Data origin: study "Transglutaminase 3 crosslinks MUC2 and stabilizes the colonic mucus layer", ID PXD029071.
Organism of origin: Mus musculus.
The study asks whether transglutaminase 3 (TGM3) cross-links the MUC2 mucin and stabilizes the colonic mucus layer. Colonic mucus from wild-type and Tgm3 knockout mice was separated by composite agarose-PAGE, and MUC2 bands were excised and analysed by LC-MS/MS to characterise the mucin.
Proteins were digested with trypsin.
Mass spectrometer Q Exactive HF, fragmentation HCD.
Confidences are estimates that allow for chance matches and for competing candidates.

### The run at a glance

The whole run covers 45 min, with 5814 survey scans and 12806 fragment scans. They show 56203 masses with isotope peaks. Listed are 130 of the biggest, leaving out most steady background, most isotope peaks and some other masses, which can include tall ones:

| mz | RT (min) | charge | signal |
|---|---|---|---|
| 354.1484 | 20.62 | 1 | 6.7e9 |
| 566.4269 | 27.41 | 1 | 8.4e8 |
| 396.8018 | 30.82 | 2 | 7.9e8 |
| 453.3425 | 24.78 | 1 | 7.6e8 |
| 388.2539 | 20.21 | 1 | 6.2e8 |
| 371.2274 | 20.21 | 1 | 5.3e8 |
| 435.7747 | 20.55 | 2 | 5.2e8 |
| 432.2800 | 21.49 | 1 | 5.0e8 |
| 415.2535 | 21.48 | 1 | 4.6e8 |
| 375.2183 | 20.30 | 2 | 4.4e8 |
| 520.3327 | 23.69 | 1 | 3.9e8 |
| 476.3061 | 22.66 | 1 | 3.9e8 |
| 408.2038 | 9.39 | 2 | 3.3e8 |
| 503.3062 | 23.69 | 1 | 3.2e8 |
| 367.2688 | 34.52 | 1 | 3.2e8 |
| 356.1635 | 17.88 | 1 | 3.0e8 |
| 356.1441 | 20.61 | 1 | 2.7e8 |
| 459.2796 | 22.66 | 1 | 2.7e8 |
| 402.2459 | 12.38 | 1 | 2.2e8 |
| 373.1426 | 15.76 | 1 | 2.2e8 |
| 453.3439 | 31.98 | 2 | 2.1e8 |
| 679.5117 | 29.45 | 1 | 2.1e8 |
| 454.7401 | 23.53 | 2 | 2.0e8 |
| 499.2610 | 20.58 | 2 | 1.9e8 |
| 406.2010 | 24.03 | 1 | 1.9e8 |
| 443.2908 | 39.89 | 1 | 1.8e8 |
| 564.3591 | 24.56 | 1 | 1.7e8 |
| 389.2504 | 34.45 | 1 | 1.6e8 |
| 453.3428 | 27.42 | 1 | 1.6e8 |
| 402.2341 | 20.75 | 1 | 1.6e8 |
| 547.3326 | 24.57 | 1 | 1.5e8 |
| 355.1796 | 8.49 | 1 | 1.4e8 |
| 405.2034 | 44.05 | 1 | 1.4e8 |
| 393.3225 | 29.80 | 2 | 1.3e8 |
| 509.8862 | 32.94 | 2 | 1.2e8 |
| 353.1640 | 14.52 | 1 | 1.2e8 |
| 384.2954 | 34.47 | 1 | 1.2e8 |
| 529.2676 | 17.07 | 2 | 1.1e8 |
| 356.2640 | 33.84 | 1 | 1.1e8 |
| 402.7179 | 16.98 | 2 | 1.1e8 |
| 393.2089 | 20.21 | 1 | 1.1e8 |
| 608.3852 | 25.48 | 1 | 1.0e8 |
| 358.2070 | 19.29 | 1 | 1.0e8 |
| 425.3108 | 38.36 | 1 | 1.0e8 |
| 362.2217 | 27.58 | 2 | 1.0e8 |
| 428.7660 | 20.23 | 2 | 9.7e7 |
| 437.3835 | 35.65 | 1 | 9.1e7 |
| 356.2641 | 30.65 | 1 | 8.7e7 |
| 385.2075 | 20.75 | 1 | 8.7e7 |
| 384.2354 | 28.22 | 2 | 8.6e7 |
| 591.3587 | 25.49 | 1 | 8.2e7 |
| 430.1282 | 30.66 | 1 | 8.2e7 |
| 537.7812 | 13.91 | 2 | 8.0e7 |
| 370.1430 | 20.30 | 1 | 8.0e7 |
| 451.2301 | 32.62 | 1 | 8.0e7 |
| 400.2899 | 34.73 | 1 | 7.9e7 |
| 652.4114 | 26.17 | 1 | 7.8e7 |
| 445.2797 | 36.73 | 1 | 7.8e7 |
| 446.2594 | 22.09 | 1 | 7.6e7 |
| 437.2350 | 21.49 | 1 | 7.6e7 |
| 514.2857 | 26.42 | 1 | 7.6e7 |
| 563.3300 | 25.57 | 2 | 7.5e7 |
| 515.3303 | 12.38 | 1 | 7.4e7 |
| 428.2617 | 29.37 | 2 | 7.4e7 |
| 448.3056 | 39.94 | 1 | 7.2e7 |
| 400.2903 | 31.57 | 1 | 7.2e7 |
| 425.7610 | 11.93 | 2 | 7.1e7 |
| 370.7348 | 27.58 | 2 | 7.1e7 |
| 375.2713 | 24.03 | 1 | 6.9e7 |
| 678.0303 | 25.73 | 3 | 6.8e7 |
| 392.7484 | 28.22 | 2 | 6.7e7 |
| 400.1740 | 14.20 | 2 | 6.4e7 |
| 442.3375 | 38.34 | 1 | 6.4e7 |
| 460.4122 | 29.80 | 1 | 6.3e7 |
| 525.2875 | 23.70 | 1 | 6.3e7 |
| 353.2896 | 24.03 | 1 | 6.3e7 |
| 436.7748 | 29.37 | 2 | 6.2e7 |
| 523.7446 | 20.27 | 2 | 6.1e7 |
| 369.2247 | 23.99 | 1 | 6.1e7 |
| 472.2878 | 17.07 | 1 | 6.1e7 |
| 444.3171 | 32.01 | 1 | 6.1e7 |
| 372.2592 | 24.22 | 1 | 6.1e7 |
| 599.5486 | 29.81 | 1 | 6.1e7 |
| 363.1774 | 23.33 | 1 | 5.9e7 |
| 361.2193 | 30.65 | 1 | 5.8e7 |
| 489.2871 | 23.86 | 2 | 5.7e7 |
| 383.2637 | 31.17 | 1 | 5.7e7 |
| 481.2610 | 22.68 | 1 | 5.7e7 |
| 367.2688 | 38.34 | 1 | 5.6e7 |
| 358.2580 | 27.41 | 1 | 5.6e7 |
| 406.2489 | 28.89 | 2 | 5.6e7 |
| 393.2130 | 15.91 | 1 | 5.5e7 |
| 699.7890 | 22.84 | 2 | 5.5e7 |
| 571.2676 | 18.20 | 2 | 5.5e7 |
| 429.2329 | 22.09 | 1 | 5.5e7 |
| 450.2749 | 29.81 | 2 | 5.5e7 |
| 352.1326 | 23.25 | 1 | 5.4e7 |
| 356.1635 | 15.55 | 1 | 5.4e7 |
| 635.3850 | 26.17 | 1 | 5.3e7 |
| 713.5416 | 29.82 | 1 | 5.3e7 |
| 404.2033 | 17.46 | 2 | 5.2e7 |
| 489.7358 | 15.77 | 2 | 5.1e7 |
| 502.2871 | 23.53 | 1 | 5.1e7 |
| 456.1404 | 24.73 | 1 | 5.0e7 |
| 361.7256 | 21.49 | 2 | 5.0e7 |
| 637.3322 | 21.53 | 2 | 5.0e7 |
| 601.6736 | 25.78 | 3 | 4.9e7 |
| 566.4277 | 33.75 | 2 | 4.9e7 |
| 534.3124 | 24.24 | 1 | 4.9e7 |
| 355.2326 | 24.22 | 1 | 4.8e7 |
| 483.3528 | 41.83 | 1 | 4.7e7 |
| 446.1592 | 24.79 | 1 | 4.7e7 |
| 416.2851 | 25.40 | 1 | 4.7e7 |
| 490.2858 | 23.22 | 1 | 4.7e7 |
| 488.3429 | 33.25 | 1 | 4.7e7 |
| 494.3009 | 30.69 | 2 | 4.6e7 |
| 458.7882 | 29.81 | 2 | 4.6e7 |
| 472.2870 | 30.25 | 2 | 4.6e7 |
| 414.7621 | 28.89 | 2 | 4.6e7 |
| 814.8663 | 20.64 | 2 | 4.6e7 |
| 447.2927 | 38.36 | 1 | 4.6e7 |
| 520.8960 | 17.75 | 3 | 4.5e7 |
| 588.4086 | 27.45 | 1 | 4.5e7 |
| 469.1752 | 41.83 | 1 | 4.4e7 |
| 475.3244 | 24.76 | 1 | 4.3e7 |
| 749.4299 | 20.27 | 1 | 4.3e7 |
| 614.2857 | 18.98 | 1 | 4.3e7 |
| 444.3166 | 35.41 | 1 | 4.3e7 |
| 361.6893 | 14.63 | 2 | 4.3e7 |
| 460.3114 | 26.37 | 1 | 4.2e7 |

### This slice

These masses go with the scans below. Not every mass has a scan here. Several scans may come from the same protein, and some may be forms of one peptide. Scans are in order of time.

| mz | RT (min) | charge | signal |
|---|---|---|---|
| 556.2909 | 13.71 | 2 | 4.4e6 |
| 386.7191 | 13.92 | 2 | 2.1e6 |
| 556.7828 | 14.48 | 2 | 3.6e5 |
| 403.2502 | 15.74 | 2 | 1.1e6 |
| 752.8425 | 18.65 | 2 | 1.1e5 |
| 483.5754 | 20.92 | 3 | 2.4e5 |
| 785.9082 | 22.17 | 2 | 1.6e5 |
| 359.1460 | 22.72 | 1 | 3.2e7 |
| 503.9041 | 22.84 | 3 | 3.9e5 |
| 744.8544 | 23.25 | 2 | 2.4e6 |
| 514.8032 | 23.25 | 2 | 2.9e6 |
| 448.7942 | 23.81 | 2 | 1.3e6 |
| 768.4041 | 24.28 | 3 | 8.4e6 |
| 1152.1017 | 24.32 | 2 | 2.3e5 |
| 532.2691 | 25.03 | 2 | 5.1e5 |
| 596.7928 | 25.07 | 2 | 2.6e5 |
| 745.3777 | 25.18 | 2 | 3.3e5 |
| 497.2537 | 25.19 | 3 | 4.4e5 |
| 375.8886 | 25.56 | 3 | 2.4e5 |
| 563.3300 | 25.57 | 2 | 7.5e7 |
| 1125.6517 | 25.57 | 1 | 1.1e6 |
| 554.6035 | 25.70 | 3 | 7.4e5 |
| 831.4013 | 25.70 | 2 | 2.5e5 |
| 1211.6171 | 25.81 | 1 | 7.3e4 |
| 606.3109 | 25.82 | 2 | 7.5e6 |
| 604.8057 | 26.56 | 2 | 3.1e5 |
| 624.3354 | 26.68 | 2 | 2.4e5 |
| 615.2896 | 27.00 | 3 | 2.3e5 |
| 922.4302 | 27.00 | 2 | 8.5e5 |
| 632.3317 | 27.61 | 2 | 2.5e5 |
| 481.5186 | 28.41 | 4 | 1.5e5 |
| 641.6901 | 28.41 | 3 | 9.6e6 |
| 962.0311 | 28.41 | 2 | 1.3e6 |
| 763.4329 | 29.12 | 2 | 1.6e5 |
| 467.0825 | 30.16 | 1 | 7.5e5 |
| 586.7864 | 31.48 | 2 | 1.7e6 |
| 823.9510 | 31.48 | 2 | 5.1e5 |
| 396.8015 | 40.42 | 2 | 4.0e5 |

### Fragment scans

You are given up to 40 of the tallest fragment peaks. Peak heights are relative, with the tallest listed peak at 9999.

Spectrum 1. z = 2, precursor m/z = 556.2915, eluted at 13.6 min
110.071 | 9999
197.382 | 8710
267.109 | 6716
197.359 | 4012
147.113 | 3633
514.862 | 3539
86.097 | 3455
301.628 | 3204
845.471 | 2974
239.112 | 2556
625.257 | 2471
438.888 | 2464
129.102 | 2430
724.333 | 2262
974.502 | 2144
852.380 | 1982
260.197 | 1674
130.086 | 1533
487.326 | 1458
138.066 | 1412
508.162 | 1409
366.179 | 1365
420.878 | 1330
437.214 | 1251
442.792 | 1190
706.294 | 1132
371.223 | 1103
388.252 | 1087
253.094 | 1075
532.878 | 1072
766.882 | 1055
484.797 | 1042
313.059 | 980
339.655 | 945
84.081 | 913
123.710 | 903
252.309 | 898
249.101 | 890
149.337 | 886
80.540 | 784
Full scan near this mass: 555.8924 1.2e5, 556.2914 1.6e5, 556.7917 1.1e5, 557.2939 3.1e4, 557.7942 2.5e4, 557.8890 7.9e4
Peak identities: 147.113 is y(1) +K, 260.197 is y(2) +I, 388.252 is y(3) +Q, 487.326 is y(4) +V, 845.471 is y(7) +TQE, 974.502 is y(8) +E, 267.109 is b(2) +HE, 625.257 is b(5) +TQE, 724.333 is b(6) +V, 852.380 is b(7) +Q, 129.102 is y(1)-18, 130.086 is y(1)-17, 371.223 is y(3)-17, 249.101 is b(2)-18, 239.112 is a(2), 84.081 is K-17 immonium, 86.097 is L/I immonium, 110.071 is H immonium
Interpretation: HETQEVQIK 99%

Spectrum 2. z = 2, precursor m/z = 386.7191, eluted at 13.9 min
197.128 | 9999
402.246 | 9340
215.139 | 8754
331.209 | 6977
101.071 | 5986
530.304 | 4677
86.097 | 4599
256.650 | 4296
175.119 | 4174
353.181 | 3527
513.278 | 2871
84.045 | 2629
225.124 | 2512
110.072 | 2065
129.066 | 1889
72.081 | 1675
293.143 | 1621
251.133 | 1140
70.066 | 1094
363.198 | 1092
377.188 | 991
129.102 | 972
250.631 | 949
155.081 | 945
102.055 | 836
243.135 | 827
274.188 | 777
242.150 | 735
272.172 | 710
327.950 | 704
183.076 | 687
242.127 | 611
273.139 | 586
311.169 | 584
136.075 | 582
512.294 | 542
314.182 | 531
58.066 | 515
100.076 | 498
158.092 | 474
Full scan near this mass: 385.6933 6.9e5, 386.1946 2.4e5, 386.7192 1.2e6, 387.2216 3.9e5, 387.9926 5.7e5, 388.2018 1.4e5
Peak identities: 175.119 is y(1) +R, 274.188 is y(2) +V, 331.209 is y(3) +G, 402.246 is y(4) +A, 530.304 is y(5) +Q, 243.135 is b(2) +EI, 158.092 is y(1)-17, 314.182 is y(3)-17, 513.278 is y(5)-17, 225.124 is b(2)-18, 353.181 is b(3)-18, 102.055 is a(1), 215.139 is a(2), 129.066 is internal AG, 242.150 is internal IQ, 72.081 is V immonium, 84.045 is E-18 immonium, 86.097 is L/I immonium, 101.071 is Q immonium
Interpretation: EIQAGVR 99%

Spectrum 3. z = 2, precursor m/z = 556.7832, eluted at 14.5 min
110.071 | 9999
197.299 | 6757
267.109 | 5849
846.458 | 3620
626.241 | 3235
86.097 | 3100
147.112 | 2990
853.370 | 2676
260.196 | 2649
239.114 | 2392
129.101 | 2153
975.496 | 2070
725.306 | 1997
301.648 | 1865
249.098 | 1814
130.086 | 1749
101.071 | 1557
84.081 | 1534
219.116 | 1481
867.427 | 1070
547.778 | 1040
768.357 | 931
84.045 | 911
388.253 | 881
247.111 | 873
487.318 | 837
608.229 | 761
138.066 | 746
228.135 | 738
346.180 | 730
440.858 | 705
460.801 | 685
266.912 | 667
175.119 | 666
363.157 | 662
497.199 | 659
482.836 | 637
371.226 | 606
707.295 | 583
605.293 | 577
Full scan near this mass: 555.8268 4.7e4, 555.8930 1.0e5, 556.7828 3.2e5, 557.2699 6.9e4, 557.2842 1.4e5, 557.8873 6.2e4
Relative to scan 1, this peptide measures about 0.98 Da heavier. Recurring here: scan 1's b(2), y(1), y(2), y(3) and y(4). Moved by the same mass: scan 1's b(5) to 626.241, b(6) to 725.306, b(7) to 853.370, y(7) to 846.458, y(8) to 975.496.
Peak identities: 147.112 is y(1) +K, 260.196 is y(2) +I, 388.253 is y(3) +Q, 487.318 is y(4) +V, 846.458 is y(7) +TQ[+0.9840]E, 975.496 is y(8) +E, 267.109 is b(2) +HE, 497.199 is b(4) +TQ[+0.9840], 626.241 is b(5) +E, 725.306 is b(6) +V, 363.157 is b(6)(2+), 853.370 is b(7) +Q, 129.101 is y(1)-18, 130.086 is y(1)-17, 371.226 is y(3)-17, 249.098 is b(2)-18, 608.229 is b(5)-18, 707.295 is b(6)-18, 239.114 is a(2), 547.778 is precursor-18(2+), 228.135 is internal VQ, 84.045 is E-18 immonium, 84.081 is K-17 immonium, 86.097 is L/I immonium, 101.071 is Q immonium, 110.071 is H immonium
Interpretation: HETQ[+0.9840]EVQIK 98%

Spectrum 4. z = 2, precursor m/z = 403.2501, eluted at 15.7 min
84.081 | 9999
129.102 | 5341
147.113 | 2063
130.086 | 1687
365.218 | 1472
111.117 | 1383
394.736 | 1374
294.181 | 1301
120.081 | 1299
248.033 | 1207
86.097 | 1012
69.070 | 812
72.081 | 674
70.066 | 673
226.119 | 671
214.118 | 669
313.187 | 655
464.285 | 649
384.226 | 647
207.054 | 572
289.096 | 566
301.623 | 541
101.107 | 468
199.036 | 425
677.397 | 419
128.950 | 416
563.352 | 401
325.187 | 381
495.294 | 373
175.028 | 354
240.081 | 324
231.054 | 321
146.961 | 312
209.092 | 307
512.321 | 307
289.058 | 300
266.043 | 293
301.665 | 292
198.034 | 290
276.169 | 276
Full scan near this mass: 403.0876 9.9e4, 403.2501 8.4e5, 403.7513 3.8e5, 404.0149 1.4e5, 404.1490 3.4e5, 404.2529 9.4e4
Peak identities: 147.113 is y(1) +K, 294.181 is y(2) +F, 365.218 is y(3) +A, 464.285 is y(4) +V, 563.352 is y(5) +V, 677.397 is y(6) +N, 512.321 is b(5), 129.102 is y(1)-18, 130.086 is y(1)-17, 276.169 is y(2)-18, 226.119 is b(2)-17, 325.187 is b(3)-17, 495.294 is b(5)-17, 101.107 is a(1), 394.736 is precursor-17(2+), 313.187 is internal NVV, 384.226 is internal NVVA, 72.081 is V immonium, 84.081 is K-17 immonium, 120.081 is F immonium
Interpretation: KNVVAFK 99%

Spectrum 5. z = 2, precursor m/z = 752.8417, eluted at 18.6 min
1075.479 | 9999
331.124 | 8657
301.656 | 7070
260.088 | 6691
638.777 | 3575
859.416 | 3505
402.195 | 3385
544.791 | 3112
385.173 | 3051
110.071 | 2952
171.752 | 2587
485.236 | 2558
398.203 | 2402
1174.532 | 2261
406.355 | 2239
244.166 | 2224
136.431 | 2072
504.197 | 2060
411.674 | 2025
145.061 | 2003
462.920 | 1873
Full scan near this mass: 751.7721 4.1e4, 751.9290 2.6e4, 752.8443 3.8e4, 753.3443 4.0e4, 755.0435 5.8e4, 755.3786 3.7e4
Peak identities: 398.203 is y(3) +HIE, 485.236 is y(4) +S, 859.416 is y(8), 145.061 is b(2) +GS, 260.088 is b(3) +D, 331.124 is b(4) +A, 110.071 is H immonium
Interpretation: GSDAVSETSSVSHIE 99%

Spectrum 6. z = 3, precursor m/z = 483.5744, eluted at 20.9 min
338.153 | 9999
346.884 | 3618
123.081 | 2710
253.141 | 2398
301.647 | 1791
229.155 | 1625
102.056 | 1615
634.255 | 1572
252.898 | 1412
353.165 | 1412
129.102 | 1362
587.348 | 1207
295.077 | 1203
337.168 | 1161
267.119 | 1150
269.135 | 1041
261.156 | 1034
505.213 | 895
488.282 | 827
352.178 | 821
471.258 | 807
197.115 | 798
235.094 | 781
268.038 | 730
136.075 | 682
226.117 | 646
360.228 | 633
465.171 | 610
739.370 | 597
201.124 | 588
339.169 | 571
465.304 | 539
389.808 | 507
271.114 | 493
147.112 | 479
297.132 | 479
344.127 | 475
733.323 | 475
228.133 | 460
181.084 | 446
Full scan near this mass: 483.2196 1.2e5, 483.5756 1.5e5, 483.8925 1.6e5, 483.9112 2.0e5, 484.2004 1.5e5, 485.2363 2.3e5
Peak identities: 147.112 is y(1) +K, 261.156 is y(2) +N, 488.282 is y(4) +QV, 587.348 is y(5) +V, 295.077 is b(2) +M[+15.9949]M[+15.9949], 505.213 is b(4) +PI, 634.255 is b(5) +E, 733.323 is b(6) +V, 129.102 is y(1)-18, 471.258 is y(4)-17, 102.056 is E immonium
Interpretation: M[+15.9949]M[+15.9949]PIEVEVQVNK 99%

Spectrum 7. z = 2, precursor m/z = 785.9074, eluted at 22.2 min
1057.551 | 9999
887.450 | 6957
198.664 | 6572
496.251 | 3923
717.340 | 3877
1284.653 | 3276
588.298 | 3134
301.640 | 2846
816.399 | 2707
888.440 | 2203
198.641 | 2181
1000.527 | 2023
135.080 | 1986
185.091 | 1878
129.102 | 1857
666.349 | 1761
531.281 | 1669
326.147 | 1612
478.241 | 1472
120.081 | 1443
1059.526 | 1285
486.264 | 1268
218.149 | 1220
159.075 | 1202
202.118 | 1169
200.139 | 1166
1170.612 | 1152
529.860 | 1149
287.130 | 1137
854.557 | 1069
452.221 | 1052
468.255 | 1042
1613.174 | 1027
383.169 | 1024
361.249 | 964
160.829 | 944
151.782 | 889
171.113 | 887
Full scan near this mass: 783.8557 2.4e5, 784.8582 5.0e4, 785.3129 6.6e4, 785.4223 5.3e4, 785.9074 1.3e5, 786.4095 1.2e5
Peak identities: 218.149 is y(2) +AK, 531.281 is y(5) +PSE, 588.298 is y(6) +G, 717.340 is y(7) +E, 816.399 is y(8) +V, 887.450 is y(9) +A, 1000.527 is y(10) +L, 1057.551 is y(11) +G, 287.130 is b(4), 129.102 is y(1)-18, 200.139 is y(2)-18, 326.147 is b(5)-18, 383.169 is b(6)-18, 496.251 is b(7)-18, 666.349 is b(9)-18, 159.075 is internal GT, 171.113 is internal GL, 185.091 is internal PS
Interpretation: GAGTGGLGLAVEGPSEAK 99%

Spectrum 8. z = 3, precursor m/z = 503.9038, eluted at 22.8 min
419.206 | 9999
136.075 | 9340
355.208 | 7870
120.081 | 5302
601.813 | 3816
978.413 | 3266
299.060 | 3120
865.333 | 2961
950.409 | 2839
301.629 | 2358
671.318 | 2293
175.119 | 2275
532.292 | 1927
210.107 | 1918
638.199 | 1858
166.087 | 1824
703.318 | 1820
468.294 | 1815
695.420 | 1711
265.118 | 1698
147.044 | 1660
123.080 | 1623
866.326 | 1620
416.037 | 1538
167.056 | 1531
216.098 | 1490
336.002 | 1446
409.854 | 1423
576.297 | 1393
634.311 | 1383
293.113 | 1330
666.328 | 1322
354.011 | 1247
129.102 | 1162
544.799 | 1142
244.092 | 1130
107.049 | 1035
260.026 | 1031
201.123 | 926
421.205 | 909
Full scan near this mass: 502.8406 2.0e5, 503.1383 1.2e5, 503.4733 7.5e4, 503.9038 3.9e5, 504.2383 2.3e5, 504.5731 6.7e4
Peak identities: 175.119 is y(1) +R, 419.206 is y(3) +PM[+15.9949], 210.107 is y(3)(2+), 532.292 is y(4) +I, 576.297 is y(10)(2+), 244.092 is b(2) +NE, 638.199 is b(5) +DQE[+21.9819], 865.333 is b(8) +IGG, 978.413 is b(9) +I, 355.208 is y(3)-64, 468.294 is y(4)-64, 695.420 is y(7)-64, 216.098 is a(2)
Interpretation: NEDQEIGGIIPM[+15.9949]R with a sodium ion in place of a proton (+21.982 Da); the site is not settled 90%

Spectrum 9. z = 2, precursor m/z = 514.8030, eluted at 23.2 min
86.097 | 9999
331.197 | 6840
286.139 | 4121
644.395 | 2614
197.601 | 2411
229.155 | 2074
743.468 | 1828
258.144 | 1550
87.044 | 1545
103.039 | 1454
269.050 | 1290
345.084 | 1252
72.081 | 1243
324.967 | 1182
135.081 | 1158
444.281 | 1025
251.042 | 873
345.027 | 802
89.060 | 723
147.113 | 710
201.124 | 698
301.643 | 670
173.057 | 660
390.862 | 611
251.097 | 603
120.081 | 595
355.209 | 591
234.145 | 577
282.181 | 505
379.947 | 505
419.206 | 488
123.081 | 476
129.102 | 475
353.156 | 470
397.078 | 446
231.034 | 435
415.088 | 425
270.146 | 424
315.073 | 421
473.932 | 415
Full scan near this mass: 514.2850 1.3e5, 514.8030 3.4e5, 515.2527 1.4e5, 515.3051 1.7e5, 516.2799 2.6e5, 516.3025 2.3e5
Peak identities: 147.113 is y(1) +K, 234.145 is y(2) +S, 331.197 is y(3) +P, 444.281 is y(4) +I, 644.395 is y(6) +TV, 743.468 is y(7) +V, 173.057 is b(2) +DG, 286.139 is b(3) +L, 129.102 is y(1)-18, 258.144 is a(3), 201.124 is internal VT, 72.081 is V immonium, 86.097 is L/I immonium
Interpretation: DGLVTVIPSK 99%

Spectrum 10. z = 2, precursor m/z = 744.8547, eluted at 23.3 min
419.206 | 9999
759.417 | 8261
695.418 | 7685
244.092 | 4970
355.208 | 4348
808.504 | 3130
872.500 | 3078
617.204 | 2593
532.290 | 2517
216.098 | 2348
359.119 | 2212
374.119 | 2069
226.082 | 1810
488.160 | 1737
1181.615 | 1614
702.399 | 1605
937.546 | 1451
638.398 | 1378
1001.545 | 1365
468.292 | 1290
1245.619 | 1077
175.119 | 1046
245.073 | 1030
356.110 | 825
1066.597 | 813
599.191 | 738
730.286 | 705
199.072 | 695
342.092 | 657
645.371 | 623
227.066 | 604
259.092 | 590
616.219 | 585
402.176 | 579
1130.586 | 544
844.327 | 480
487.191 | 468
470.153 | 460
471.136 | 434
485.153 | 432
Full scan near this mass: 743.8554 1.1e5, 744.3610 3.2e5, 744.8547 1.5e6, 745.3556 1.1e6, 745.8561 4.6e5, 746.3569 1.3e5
Relative to scan 8, the neutral mass is about 20.99 Da lighter. The peaks in common include that scan's b(2), y(1), y(3) and y(4). Shifted by that mass: that scan's b(5) to 617.204, b(8) to 844.327.
Peak identities: 175.119 is y(1) +R, 419.206 is y(3) +PM[+15.9949], 532.290 is y(4) +I, 645.371 is y(5) +I, 702.399 is y(6) +G, 759.417 is y(7) +G, 872.500 is y(8) +I, 1001.545 is y(9) +E, 1130.586 is y(10) +Q[+0.9840], 1245.619 is y(11) +D, 244.092 is b(2) +NE, 359.119 is b(3) +D, 488.160 is b(4) +Q[+0.9840], 617.204 is b(5) +E, 730.286 is b(6) +I, 844.327 is b(8) +GG, 355.208 is y(3)-64, 402.176 is y(3)-17, 468.292 is y(4)-64, 638.398 is y(6)-64, 695.418 is y(7)-64, 808.504 is y(8)-64, 937.546 is y(9)-64, 1181.615 is y(11)-64, 226.082 is b(2)-18, 227.066 is b(2)-17, 342.092 is b(3)-17, 470.153 is b(4)-18, 471.136 is b(4)-17, 599.191 is b(5)-18, 216.098 is a(2), 259.092 is internal Q[+0.9840]E, 356.110 is internal EDQ[+0.9840]-18, 374.119 is internal EDQ[+0.9840]
Interpretation: NEDQ[+0.9840]EIGGIIPM[+15.9949]R 98%

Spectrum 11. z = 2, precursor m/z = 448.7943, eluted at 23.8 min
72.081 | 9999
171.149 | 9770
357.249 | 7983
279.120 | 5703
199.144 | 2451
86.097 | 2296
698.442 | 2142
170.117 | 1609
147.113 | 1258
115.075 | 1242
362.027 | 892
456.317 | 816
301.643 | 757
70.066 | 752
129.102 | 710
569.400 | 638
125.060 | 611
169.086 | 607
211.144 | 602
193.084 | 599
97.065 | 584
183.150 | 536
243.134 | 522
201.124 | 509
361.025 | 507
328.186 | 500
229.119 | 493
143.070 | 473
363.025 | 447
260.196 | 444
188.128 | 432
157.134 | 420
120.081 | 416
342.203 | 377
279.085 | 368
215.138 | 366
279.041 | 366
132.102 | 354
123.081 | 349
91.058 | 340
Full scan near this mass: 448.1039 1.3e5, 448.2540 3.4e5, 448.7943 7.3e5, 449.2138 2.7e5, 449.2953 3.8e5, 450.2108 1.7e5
Peak identities: 147.113 is y(1) +K, 260.196 is y(2) +L, 357.249 is y(3) +P, 456.317 is y(4) +V, 569.400 is y(5) +I, 698.442 is y(6) +E, 199.144 is b(2) +VV, 328.186 is b(3) +E, 129.102 is y(1)-18, 171.149 is a(2), 183.150 is internal PL-28, 201.124 is internal VE-28, 211.144 is internal PL, 215.138 is internal EI-28, 229.119 is internal VE, 243.134 is internal EI, 342.203 is internal VEI, 70.066 is P immonium, 72.081 is V immonium, 86.097 is L/I immonium
Interpretation: VVEIVPLK 99%

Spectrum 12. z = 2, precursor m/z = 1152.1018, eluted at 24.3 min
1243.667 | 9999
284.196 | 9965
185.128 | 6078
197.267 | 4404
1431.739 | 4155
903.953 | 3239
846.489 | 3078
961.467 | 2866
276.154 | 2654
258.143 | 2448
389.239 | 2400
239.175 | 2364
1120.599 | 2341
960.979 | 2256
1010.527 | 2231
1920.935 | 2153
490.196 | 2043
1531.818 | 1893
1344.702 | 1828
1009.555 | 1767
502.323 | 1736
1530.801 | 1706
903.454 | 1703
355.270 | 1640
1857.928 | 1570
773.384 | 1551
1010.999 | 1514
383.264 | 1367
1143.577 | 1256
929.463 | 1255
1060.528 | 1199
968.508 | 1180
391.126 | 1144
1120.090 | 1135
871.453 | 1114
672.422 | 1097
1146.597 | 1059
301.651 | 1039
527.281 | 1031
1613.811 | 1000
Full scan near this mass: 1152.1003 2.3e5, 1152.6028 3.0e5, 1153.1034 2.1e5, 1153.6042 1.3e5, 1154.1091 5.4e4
Peak identities: 276.154 is y(2) +EK, 389.239 is y(3) +I, 502.323 is y(4) +L, 672.422 is y(6) +GL, 846.489 is y(8) +SS, 1009.555 is y(9) +Y, 1146.597 is y(10) +H, 1243.667 is y(11) +P, 1344.702 is y(12) +T, 1431.739 is y(13) +S, 1530.801 is y(14) +V, 903.454 is y(17)(2+) +GAM[+15.9949], 1920.935 is y(18) +N[+0.9840], 960.979 is y(18)(2+), 185.128 is b(2) +LA, 284.196 is b(3) +V, 383.264 is b(4) +V, 773.384 is b(8), 1060.528 is b(11) +VST, 258.143 is y(2)-18, 871.453 is y(17)-64(2+), 355.270 is a(4), 1120.090 is precursor-64(2+), 1143.577 is precursor-17(2+), 391.126 is internal N[+0.9840]GAM[+15.9949], 903.953 is y(17)(2+) 13C, 1120.599 is precursor-64(2+) 13C
Interpretation: LAVVN[+0.9840]GAM[+15.9949]VSTPHYSSGLLIEK 98%

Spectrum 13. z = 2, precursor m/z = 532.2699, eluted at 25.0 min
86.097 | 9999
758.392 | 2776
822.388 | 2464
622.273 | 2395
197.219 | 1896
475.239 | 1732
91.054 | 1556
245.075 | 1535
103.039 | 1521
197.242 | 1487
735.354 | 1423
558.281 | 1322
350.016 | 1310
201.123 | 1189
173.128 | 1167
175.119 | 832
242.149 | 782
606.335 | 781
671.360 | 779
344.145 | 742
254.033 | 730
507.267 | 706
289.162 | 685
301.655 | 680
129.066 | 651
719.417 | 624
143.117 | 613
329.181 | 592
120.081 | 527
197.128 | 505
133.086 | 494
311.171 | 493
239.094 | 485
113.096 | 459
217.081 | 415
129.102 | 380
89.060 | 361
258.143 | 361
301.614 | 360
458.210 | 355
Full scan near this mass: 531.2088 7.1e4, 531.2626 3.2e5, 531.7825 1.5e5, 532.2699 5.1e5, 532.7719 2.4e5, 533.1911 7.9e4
Peak identities: 175.119 is y(1) +R, 289.162 is y(2) +N, 475.239 is y(3) +W, 622.273 is y(4) +M[+15.9949], 735.354 is y(5) +L, 822.388 is y(6) +S, 129.066 is b(2) +AG, 242.149 is b(3) +L, 329.181 is b(4) +S, 458.210 is y(3)-17, 671.360 is y(5)-64, 758.392 is y(6)-64, 311.171 is b(4)-18, 173.128 is internal LS-28, 201.123 is internal LS, 258.143 is internal GLS, 86.097 is L/I immonium
Interpretation: AGLSLM[+15.9949]WNR 99%

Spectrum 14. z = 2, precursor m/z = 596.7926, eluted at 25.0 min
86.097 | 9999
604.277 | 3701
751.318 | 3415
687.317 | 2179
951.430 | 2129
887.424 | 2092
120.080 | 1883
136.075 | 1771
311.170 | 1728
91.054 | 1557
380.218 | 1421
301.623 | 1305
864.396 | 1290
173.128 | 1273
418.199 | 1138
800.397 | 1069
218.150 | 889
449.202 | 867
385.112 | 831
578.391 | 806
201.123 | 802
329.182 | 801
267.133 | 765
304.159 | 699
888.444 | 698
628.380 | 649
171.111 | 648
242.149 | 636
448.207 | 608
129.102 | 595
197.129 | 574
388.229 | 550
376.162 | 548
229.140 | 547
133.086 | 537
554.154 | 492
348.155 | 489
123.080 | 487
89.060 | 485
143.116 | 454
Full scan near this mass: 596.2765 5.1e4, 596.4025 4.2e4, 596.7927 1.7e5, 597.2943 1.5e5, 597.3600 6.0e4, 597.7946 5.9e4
Compared with scan 13, this peptide measures about 129.05 Da heavier. Recurring here: scan 13's b(3) and b(4). Moved by the same mass: that scan's y(1) to 304.159 (y(2) here), y(2) to 418.199 (y(3) here), y(3) to 604.277 (y(4) here), y(4) to 751.318 (y(5) here), y(5) to 864.396 (y(6) here).
Peak identities: 304.159 is y(2) +RE, 418.199 is y(3) +N, 604.277 is y(4) +W, 751.318 is y(5) +M[+15.9949], 376.162 is y(5)(2+), 864.396 is y(6) +L, 951.430 is y(7) +S, 242.149 is b(3) +AGL, 329.182 is b(4) +S, 687.317 is y(5)-64, 800.397 is y(6)-64, 311.170 is b(4)-18, 143.116 is internal GL-28, 171.111 is internal GL, 173.128 is internal LS-28, 201.123 is internal LS, 348.155 is internal SLM[+15.9949], 86.097 is L/I immonium
Interpretation: AGLSLM[+15.9949]WNRE 99%

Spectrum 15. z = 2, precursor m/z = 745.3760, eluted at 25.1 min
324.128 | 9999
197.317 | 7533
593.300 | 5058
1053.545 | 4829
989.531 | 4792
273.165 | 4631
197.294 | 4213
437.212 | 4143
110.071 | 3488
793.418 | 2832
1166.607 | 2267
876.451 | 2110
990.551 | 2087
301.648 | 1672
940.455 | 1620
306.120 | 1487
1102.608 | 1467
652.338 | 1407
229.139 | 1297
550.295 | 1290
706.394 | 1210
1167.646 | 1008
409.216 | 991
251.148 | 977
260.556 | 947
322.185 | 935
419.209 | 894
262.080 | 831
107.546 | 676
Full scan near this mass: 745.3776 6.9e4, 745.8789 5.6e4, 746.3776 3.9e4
Peak identities: 322.185 is y(2) +FR, 409.216 is y(3) +S, 593.300 is y(5) +PS, 706.394 is y(6) +I, 793.418 is y(7) +S, 940.455 is y(8) +M[+15.9949], 1053.545 is y(9) +L, 1166.607 is y(10) +I, 652.338 is y(11)(2+) +H, 324.128 is b(3) +DAH, 437.212 is b(4) +I, 550.295 is b(5) +L, 876.451 is y(8)-64, 989.531 is y(9)-64, 306.120 is b(3)-18, 419.209 is b(4)-18, 251.148 is internal HI, 110.071 is H immonium
Interpretation: DAHILM[+15.9949]SIPSSFR 99%

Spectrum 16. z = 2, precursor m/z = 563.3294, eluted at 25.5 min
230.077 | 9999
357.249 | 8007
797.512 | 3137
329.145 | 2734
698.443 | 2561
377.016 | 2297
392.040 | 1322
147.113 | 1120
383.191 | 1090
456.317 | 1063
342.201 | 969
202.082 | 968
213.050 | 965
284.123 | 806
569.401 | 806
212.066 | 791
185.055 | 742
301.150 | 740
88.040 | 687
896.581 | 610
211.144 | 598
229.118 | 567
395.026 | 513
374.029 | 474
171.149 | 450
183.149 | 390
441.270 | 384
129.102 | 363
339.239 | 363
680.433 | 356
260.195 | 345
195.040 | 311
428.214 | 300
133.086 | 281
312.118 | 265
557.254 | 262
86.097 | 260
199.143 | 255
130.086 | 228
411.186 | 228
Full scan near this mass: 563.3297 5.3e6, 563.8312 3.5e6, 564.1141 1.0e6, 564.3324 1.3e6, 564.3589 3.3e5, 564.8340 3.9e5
Relative to scan 11, this peptide measures about 229.07 Da heavier. Shared peaks include that scan's y(1), y(2), y(3), y(4), y(5) and y(6). Moved by the same mass: scan 11's b(2) to 428.214 (b(4) here), b(3) to 557.254 (b(5) here).
Peak identities: 147.113 is y(1) +K, 260.195 is y(2) +L, 357.249 is y(3) +P, 456.317 is y(4) +V, 569.401 is y(5) +I, 698.443 is y(6) +E, 797.512 is y(7) +V, 896.581 is y(8) +V, 230.077 is b(2) +DN, 329.145 is b(3) +V, 428.214 is b(4) +V, 557.254 is b(5) +E, 129.102 is y(1)-18, 130.086 is y(1)-17, 339.239 is y(3)-18, 680.433 is y(6)-18, 212.066 is b(2)-18, 213.050 is b(2)-17, 312.118 is b(3)-17, 411.186 is b(4)-17, 88.040 is a(1), 202.082 is a(2), 301.150 is a(3), 171.149 is internal VV-28, 183.149 is internal PL-28, 199.143 is internal VV, 211.144 is internal PL, 229.118 is internal VE, 342.201 is internal VEI, 441.270 is internal VVEI, 86.097 is L/I immonium
Interpretation: DNVVEIVPLK 99%

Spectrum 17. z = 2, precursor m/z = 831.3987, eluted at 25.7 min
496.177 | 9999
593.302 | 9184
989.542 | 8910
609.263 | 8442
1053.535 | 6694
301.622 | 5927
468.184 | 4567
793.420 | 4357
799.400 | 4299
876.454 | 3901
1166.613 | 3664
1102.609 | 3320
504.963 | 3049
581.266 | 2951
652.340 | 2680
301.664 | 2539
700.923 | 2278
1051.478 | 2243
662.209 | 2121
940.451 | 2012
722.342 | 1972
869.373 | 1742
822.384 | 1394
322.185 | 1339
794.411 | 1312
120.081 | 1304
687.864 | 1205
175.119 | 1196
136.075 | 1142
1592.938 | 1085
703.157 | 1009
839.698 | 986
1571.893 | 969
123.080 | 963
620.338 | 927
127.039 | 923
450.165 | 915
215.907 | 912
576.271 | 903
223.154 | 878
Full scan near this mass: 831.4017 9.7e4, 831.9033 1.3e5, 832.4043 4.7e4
Against scan 15, the neutral mass is about 172.05 Da heavier. Shared peaks include scan 15's y(2), y(5), y(7), y(8), y(9), y(10) and y(11)(2+). Moved by the same mass: that scan's b(3) to 496.177 (b(5) here), b(4) to 609.263 (b(6) here), b(5) to 722.342 (b(7) here).
Peak identities: 175.119 is y(1) +R, 322.185 is y(2) +F, 593.302 is y(5) +PSS, 793.420 is y(7) +SI, 940.451 is y(8) +M[+15.9949], 1053.535 is y(9) +L, 1166.613 is y(10) +I, 652.340 is y(11)(2+) +H, 687.864 is y(12)(2+) +A, 496.177 is b(5), 609.263 is b(6) +I, 722.342 is b(7) +L, 869.373 is b(8) +M[+15.9949], 576.271 is y(5)-17, 876.454 is y(8)-64, 989.542 is y(9)-64, 1051.478 is b(10)-18, 468.184 is a(5), 581.266 is a(6), 799.400 is precursor-64(2+), 822.384 is precursor-18(2+), 120.081 is F immonium
Interpretation: DGDAHILM[+15.9949]SIPSSFR 99%

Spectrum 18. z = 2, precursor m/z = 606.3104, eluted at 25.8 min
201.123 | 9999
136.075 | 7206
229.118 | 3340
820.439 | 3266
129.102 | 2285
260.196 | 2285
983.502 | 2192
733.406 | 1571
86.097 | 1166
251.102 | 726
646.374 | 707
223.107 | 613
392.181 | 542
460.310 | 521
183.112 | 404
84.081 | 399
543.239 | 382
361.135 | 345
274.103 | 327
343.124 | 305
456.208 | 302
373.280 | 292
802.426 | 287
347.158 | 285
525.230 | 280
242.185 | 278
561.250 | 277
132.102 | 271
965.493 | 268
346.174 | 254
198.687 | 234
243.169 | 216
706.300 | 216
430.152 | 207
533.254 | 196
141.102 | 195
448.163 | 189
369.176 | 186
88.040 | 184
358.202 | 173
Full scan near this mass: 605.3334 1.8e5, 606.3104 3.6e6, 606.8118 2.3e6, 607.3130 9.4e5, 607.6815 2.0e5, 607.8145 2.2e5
Peak identities: 132.102 is y(1) +L, 260.196 is y(2) +K, 373.280 is y(3) +I, 460.310 is y(4) +S, 646.374 is y(6) +GE, 733.406 is y(7) +S, 820.439 is y(8) +S, 983.502 is y(9) +Y, 229.118 is b(2) +DL, 392.181 is b(3) +Y, 242.185 is y(2)-18, 243.169 is y(2)-17, 358.202 is y(7)-18(2+), 802.426 is y(8)-18, 965.493 is y(9)-18, 88.040 is a(1), 201.123 is a(2), 223.107 is internal YS-28, 251.102 is internal YS, 274.103 is internal SGE, 361.135 is internal SSGE, 84.081 is K-17 immonium, 86.097 is L/I immonium, 136.075 is Y immonium
Interpretation: DLYSSGESIKL 99%

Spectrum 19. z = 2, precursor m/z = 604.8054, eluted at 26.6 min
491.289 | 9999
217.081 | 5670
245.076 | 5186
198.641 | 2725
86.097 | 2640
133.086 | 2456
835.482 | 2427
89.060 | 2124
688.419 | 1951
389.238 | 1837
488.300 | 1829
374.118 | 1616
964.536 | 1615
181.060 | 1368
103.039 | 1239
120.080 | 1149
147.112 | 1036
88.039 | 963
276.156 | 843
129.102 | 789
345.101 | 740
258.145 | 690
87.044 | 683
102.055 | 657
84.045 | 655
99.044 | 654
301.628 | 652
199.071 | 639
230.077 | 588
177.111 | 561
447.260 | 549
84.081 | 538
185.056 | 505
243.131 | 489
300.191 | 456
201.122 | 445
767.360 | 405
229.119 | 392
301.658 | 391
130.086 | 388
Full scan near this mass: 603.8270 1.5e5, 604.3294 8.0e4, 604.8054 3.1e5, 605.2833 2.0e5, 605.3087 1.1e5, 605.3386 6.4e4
Peak identities: 147.112 is y(1) +K, 276.156 is y(2) +E, 389.238 is y(3) +L, 488.300 is y(4) +V, 688.419 is y(6) +SI, 835.482 is y(7) +F, 964.536 is y(8) +E, 245.076 is b(2) +DE, 374.118 is b(3) +E, 129.102 is y(1)-18, 130.086 is y(1)-17, 258.145 is y(2)-18, 88.039 is a(1), 217.081 is a(2), 201.122 is internal SI, 243.131 is internal LE, 300.191 is internal SIV, 447.260 is internal FSIV, 84.045 is E-18 immonium, 84.081 is K-17 immonium, 86.097 is L/I immonium, 102.055 is E immonium, 120.080 is F immonium
Interpretation: DEEFSIVLEK 99%

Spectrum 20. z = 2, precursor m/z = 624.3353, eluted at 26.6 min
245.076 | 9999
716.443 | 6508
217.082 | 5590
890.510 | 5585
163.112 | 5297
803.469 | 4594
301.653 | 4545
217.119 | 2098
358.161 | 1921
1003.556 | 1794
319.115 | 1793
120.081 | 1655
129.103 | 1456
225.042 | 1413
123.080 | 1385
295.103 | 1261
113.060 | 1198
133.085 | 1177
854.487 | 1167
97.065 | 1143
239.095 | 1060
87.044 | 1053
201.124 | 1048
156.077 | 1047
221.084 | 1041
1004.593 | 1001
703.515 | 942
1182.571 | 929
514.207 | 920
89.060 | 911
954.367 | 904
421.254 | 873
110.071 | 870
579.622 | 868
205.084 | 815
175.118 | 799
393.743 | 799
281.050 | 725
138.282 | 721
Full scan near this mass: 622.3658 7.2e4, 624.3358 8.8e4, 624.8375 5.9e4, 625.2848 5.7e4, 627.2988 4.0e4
Peak identities: 175.118 is y(1) +R, 421.254 is y(3) +VF, 716.443 is y(6) +PVV, 803.469 is y(7) +S, 890.510 is y(8) +S, 245.076 is b(2) +DE, 358.161 is b(3) +L, 514.207 is b(5)-18, 217.082 is a(2), 201.124 is internal LS, 120.081 is F immonium
Interpretation: DELSSPVVVFR 99%

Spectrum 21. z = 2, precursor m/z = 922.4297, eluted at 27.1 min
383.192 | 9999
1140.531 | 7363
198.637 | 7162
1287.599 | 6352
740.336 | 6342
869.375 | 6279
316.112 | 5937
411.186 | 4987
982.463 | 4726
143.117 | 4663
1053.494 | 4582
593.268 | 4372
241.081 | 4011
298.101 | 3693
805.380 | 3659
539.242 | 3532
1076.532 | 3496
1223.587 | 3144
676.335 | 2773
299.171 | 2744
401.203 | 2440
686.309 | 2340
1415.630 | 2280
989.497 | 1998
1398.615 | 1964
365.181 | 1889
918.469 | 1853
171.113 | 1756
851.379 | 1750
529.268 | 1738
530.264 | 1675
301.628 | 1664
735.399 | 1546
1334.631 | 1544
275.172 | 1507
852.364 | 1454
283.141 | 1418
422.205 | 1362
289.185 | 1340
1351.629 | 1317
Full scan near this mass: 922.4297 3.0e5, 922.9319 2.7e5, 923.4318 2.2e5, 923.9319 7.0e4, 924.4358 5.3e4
Peak identities: 275.172 is y(2) +QK, 422.205 is y(3) +M[+15.9949], 593.268 is y(5) +GN, 740.336 is y(6) +F, 869.375 is y(7) +E, 982.463 is y(8) +I, 1053.494 is y(9) +A, 1140.531 is y(10) +S, 1287.599 is y(11) +F, 316.112 is b(3) +EEG, 529.268 is y(5)-64, 676.335 is y(6)-64, 805.380 is y(7)-64, 918.469 is y(8)-64, 989.497 is y(9)-64, 1076.532 is y(10)-64, 241.081 is b(2)-18, 298.101 is b(3)-18, 411.186 is b(4)-18, 539.242 is b(5)-18, 686.309 is b(6)-18, 143.117 is internal GI-28, 171.113 is internal GI, 299.171 is internal GIQ, 401.203 is internal SAIE
Interpretation: EEGIQFSAIEFGNM[+15.9949]QK 99%

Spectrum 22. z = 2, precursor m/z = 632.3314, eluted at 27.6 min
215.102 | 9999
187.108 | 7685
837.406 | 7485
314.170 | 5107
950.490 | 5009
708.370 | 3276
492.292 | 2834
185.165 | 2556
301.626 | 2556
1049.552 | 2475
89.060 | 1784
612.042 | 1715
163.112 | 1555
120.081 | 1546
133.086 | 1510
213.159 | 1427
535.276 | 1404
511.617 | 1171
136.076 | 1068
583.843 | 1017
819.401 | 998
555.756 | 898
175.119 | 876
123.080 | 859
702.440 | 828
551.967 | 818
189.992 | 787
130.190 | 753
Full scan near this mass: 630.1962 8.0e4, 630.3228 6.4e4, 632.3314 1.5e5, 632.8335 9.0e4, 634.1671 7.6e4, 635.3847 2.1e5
Peak identities: 175.119 is y(1) +R, 492.292 is y(4) +FGL, 708.370 is y(6) +TD, 837.406 is y(7) +E, 950.490 is y(8) +I, 1049.552 is y(9) +V, 215.102 is b(2) +DV, 314.170 is b(3) +V, 819.401 is y(7)-18, 187.108 is a(2), 185.165 is internal VI-28, 213.159 is internal VI, 120.081 is F immonium
Interpretation: DVVIETDFGLR 99%

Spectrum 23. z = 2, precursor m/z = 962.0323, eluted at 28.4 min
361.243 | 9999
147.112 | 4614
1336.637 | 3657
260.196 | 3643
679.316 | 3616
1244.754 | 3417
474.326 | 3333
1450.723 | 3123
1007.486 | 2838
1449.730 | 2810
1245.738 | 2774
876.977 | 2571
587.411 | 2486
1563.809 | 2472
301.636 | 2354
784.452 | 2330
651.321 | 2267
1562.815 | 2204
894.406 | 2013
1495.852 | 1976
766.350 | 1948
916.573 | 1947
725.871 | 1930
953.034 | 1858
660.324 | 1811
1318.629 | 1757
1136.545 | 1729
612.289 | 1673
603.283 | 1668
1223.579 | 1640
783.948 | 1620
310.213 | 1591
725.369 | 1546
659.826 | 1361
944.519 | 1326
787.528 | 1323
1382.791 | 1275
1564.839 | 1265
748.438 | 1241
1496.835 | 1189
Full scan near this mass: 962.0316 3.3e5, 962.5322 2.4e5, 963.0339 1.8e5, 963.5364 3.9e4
Peak identities: 147.112 is y(1) +K, 260.196 is y(2) +I, 361.243 is y(3) +T, 474.326 is y(4) +I, 587.411 is y(5) +L, 787.528 is y(7) +SI, 916.573 is y(8) +E, 1244.754 is y(11) +SQI, 1495.852 is y(14) +GGH, 748.438 is y(14)(2+), 783.948 is y(15)(2+) +A, 876.977 is y(17)(2+) +GE, 679.316 is b(8), 766.350 is b(9) +S, 894.406 is b(10) +Q, 1007.486 is b(11) +I, 1136.545 is b(12) +E, 1223.579 is b(13) +S, 612.289 is b(13)(2+), 1336.637 is b(14) +I, 1449.730 is b(15) +L, 725.369 is b(15)(2+), 1562.815 is b(16) +I, 603.283 is b(13)-18(2+), 1318.629 is b(14)-18, 659.826 is b(14)-18(2+), 660.324 is b(14)-17(2+), 651.321 is a(8), 953.034 is precursor-18(2+), 725.871 is b(15)(2+) 13C, 784.452 is y(15)(2+) 13C, 1450.723 is b(15) 13C, 1563.809 is b(16) 13C
Interpretation: GLGEAGGHSQIESILITIK 99%

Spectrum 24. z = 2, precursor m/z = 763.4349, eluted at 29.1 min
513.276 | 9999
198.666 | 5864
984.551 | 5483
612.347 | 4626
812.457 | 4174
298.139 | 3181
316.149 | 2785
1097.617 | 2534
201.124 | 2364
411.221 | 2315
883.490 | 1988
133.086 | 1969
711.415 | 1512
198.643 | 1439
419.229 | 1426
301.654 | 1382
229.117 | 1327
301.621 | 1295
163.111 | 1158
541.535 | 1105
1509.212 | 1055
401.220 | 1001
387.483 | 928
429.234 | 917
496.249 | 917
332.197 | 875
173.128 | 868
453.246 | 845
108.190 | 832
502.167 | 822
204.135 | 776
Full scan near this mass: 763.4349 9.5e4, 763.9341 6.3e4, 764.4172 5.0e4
Peak identities: 513.276 is y(5), 612.347 is y(6) +V, 711.415 is y(7) +V, 812.457 is y(8) +T, 883.490 is y(9) +A, 984.551 is y(10) +T, 1097.617 is y(11) +L, 229.117 is b(2) +DL, 316.149 is b(3) +S, 429.234 is b(4) +L, 496.249 is y(5)-17, 298.139 is b(3)-18, 411.221 is b(4)-18, 201.124 is a(2)
Interpretation: DLSLLTATVVPPSGR 99%

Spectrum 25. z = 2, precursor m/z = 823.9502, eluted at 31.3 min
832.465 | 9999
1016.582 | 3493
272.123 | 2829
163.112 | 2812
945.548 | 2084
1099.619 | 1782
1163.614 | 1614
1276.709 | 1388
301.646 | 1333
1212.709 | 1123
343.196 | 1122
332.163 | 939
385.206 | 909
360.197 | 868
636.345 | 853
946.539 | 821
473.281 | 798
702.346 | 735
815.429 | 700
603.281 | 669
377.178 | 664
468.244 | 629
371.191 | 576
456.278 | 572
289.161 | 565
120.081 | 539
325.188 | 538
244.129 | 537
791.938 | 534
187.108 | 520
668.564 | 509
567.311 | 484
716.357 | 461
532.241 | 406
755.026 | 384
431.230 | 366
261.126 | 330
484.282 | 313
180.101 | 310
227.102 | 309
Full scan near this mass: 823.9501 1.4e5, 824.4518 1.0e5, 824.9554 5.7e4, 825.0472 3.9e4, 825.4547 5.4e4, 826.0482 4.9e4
Peak identities: 289.161 is y(3) +GGR, 360.197 is y(4) +A, 473.281 is y(5) +L, 636.345 is y(6) +Y, 832.465 is y(8) +PV, 945.548 is y(9) +L, 1016.582 is y(10) +A, 1163.614 is y(11) +M[+15.9949], 1276.709 is y(12) +L, 272.123 is b(3) +VN[+0.9840]G, 371.191 is b(4) +V, 702.346 is b(7) +LM[+15.9949]A, 815.429 is b(8) +L, 1099.619 is y(11)-64, 1212.709 is y(12)-64, 567.311 is b(6)-64, 187.108 is a(2), 244.129 is a(3), 343.196 is a(4), 261.126 is internal LM[+15.9949], 332.163 is internal LM[+15.9949]A, 385.206 is internal N[+0.9840]GVL, 431.230 is internal VLM[+15.9949]A
Interpretation: VN[+0.9840]GVLM[+15.9949]ALPVYLAGGR 95%

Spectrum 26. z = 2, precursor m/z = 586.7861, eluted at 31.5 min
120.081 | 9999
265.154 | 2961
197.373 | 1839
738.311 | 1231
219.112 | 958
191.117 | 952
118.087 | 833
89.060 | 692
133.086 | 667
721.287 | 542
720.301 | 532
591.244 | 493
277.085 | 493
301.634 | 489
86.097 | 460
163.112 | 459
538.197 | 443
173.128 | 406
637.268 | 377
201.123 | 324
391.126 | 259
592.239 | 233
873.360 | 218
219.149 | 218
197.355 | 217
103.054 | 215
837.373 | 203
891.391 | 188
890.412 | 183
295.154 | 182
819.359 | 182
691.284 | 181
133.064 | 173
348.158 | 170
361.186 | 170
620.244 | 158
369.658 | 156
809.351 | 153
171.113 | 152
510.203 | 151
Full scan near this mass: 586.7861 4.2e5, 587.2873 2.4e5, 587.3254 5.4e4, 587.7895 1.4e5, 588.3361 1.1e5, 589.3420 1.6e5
Peak identities: 118.087 is y(1) +V, 265.154 is y(2) +F, 201.123 is b(2) +TV, 348.158 is b(3) +M[+15.9949], 591.244 is b(5) +EN, 738.311 is b(6) +F, 837.373 is b(7) +V, 720.301 is b(6)-18, 721.287 is b(6)-17, 890.412 is b(8)-18, 891.391 is b(8)-17, 173.128 is a(2), 171.113 is internal VA, 191.117 is internal AF-28, 219.112 is internal AF, 277.085 is internal M[+15.9949]E, 361.186 is internal NFV, 391.126 is internal M[+15.9949]EN, 538.197 is internal M[+15.9949]ENF, 120.081 is F immonium
Interpretation: TVM[+15.9949]ENFVAFV 99%

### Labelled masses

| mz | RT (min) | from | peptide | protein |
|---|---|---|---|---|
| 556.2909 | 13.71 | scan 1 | HETQEVQIK | Muc2 |
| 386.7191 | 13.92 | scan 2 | EIQAGVR | Fcgbp |
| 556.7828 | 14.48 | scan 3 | HETQ[+0.9840]EVQIK | Muc2 |
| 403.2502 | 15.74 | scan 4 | KNVVAFK | Muc2 |
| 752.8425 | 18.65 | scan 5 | GSDAVSETSSVSHIE | Pdxdc1 |
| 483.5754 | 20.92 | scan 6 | M[+15.9949]M[+15.9949]PIEVEVQVNK | Muc2 |
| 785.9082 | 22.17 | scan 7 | GAGTGGLGLAVEGPSEAK | Flna |
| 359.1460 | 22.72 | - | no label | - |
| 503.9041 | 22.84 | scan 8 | NEDQEIGGIIPM[+15.9949]R with a sodium ion in place of a proton (+21.982 Da); the site is not settled | Muc2 |
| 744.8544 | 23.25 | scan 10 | NEDQ[+0.9840]EIGGIIPM[+15.9949]R | Muc2 |
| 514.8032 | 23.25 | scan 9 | DGLVTVIPSK | Fcgbp |
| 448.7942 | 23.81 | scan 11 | VVEIVPLK | Muc2 |
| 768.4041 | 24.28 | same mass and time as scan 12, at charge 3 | LAVVN[+0.9840]GAM[+15.9949]VSTPHYSSGLLIEK | Muc2 |
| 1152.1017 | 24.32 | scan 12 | LAVVN[+0.9840]GAM[+15.9949]VSTPHYSSGLLIEK | Muc2 |
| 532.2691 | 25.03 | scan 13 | AGLSLM[+15.9949]WNR | Muc2 |
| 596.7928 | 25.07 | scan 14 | AGLSLM[+15.9949]WNRE | Muc2 |
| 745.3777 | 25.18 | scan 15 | DAHILM[+15.9949]SIPSSFR | Fcgbp |
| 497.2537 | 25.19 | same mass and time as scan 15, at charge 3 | DAHILM[+15.9949]SIPSSFR | Fcgbp |
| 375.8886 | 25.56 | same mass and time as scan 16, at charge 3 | DNVVEIVPLK | Muc2 |
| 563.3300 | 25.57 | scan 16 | DNVVEIVPLK | Muc2 |
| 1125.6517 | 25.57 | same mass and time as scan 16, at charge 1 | DNVVEIVPLK | Muc2 |
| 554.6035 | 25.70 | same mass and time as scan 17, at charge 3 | DGDAHILM[+15.9949]SIPSSFR | Fcgbp |
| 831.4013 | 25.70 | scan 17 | DGDAHILM[+15.9949]SIPSSFR | Fcgbp |
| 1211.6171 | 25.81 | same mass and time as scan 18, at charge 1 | DLYSSGESIKL | Muc2 |
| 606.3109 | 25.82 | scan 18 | DLYSSGESIKL | Muc2 |
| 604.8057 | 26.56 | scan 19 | DEEFSIVLEK | Fcgbp |
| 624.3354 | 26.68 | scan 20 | DELSSPVVVFR | Pdxdc1 |
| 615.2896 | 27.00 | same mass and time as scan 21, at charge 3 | EEGIQFSAIEFGNM[+15.9949]QK | Muc2 |
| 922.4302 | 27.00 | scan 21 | EEGIQFSAIEFGNM[+15.9949]QK | Muc2 |
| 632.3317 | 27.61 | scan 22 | DVVIETDFGLR | Fcgbp |
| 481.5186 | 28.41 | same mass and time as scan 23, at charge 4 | GLGEAGGHSQIESILITIK | Muc2 |
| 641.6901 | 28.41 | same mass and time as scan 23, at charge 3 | GLGEAGGHSQIESILITIK | Muc2 |
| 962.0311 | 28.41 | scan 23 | GLGEAGGHSQIESILITIK | Muc2 |
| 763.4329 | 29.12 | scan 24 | DLSLLTATVVPPSGR | Flna |
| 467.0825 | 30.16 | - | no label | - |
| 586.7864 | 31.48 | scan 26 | TVM[+15.9949]ENFVAFV | ALB of Bos taurus, a contaminant |
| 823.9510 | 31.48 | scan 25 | VN[+0.9840]GVLM[+15.9949]ALPVYLAGGR | Fcgbp |
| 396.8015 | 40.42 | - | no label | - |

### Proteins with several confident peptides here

- Scans 1, 3, 4, 6, 8, 10, 11, 12, 13, 14, 16, 18, 21 and 23: 12 peptides of Mucin-2 (Muc2, Q80Z19). These scans cover residues 78-96, 106-127, 138-147, 181-196, 453-459, 825-835, 2942-2954, 3839-3848, 3944-3952 and 3956-3967 of its 4576 residues.
- Scans 2, 9, 15, 17, 19, 22 and 25: 7 peptides of Mucin-2 (Fcgbp, E9Q9C6). These scans cover residues 939-949, 1336-1351, 2070-2079, 2143-2157, 2398-2404 and 2478-2487 of its 2583 residues.
- Scans 5 and 20: 2 peptides of Pyridoxal-dependent decarboxylase domain-containing protein 1 (Pdxdc1, Q99K01). These scans cover residues 383-393 and 713-727 of its 787 residues.
- Scans 7 and 24: 2 peptides of Filamin-A (Flna, Q8BTM8). These scans cover residues 1382-1399 and 1979-1993 of its 2647 residues.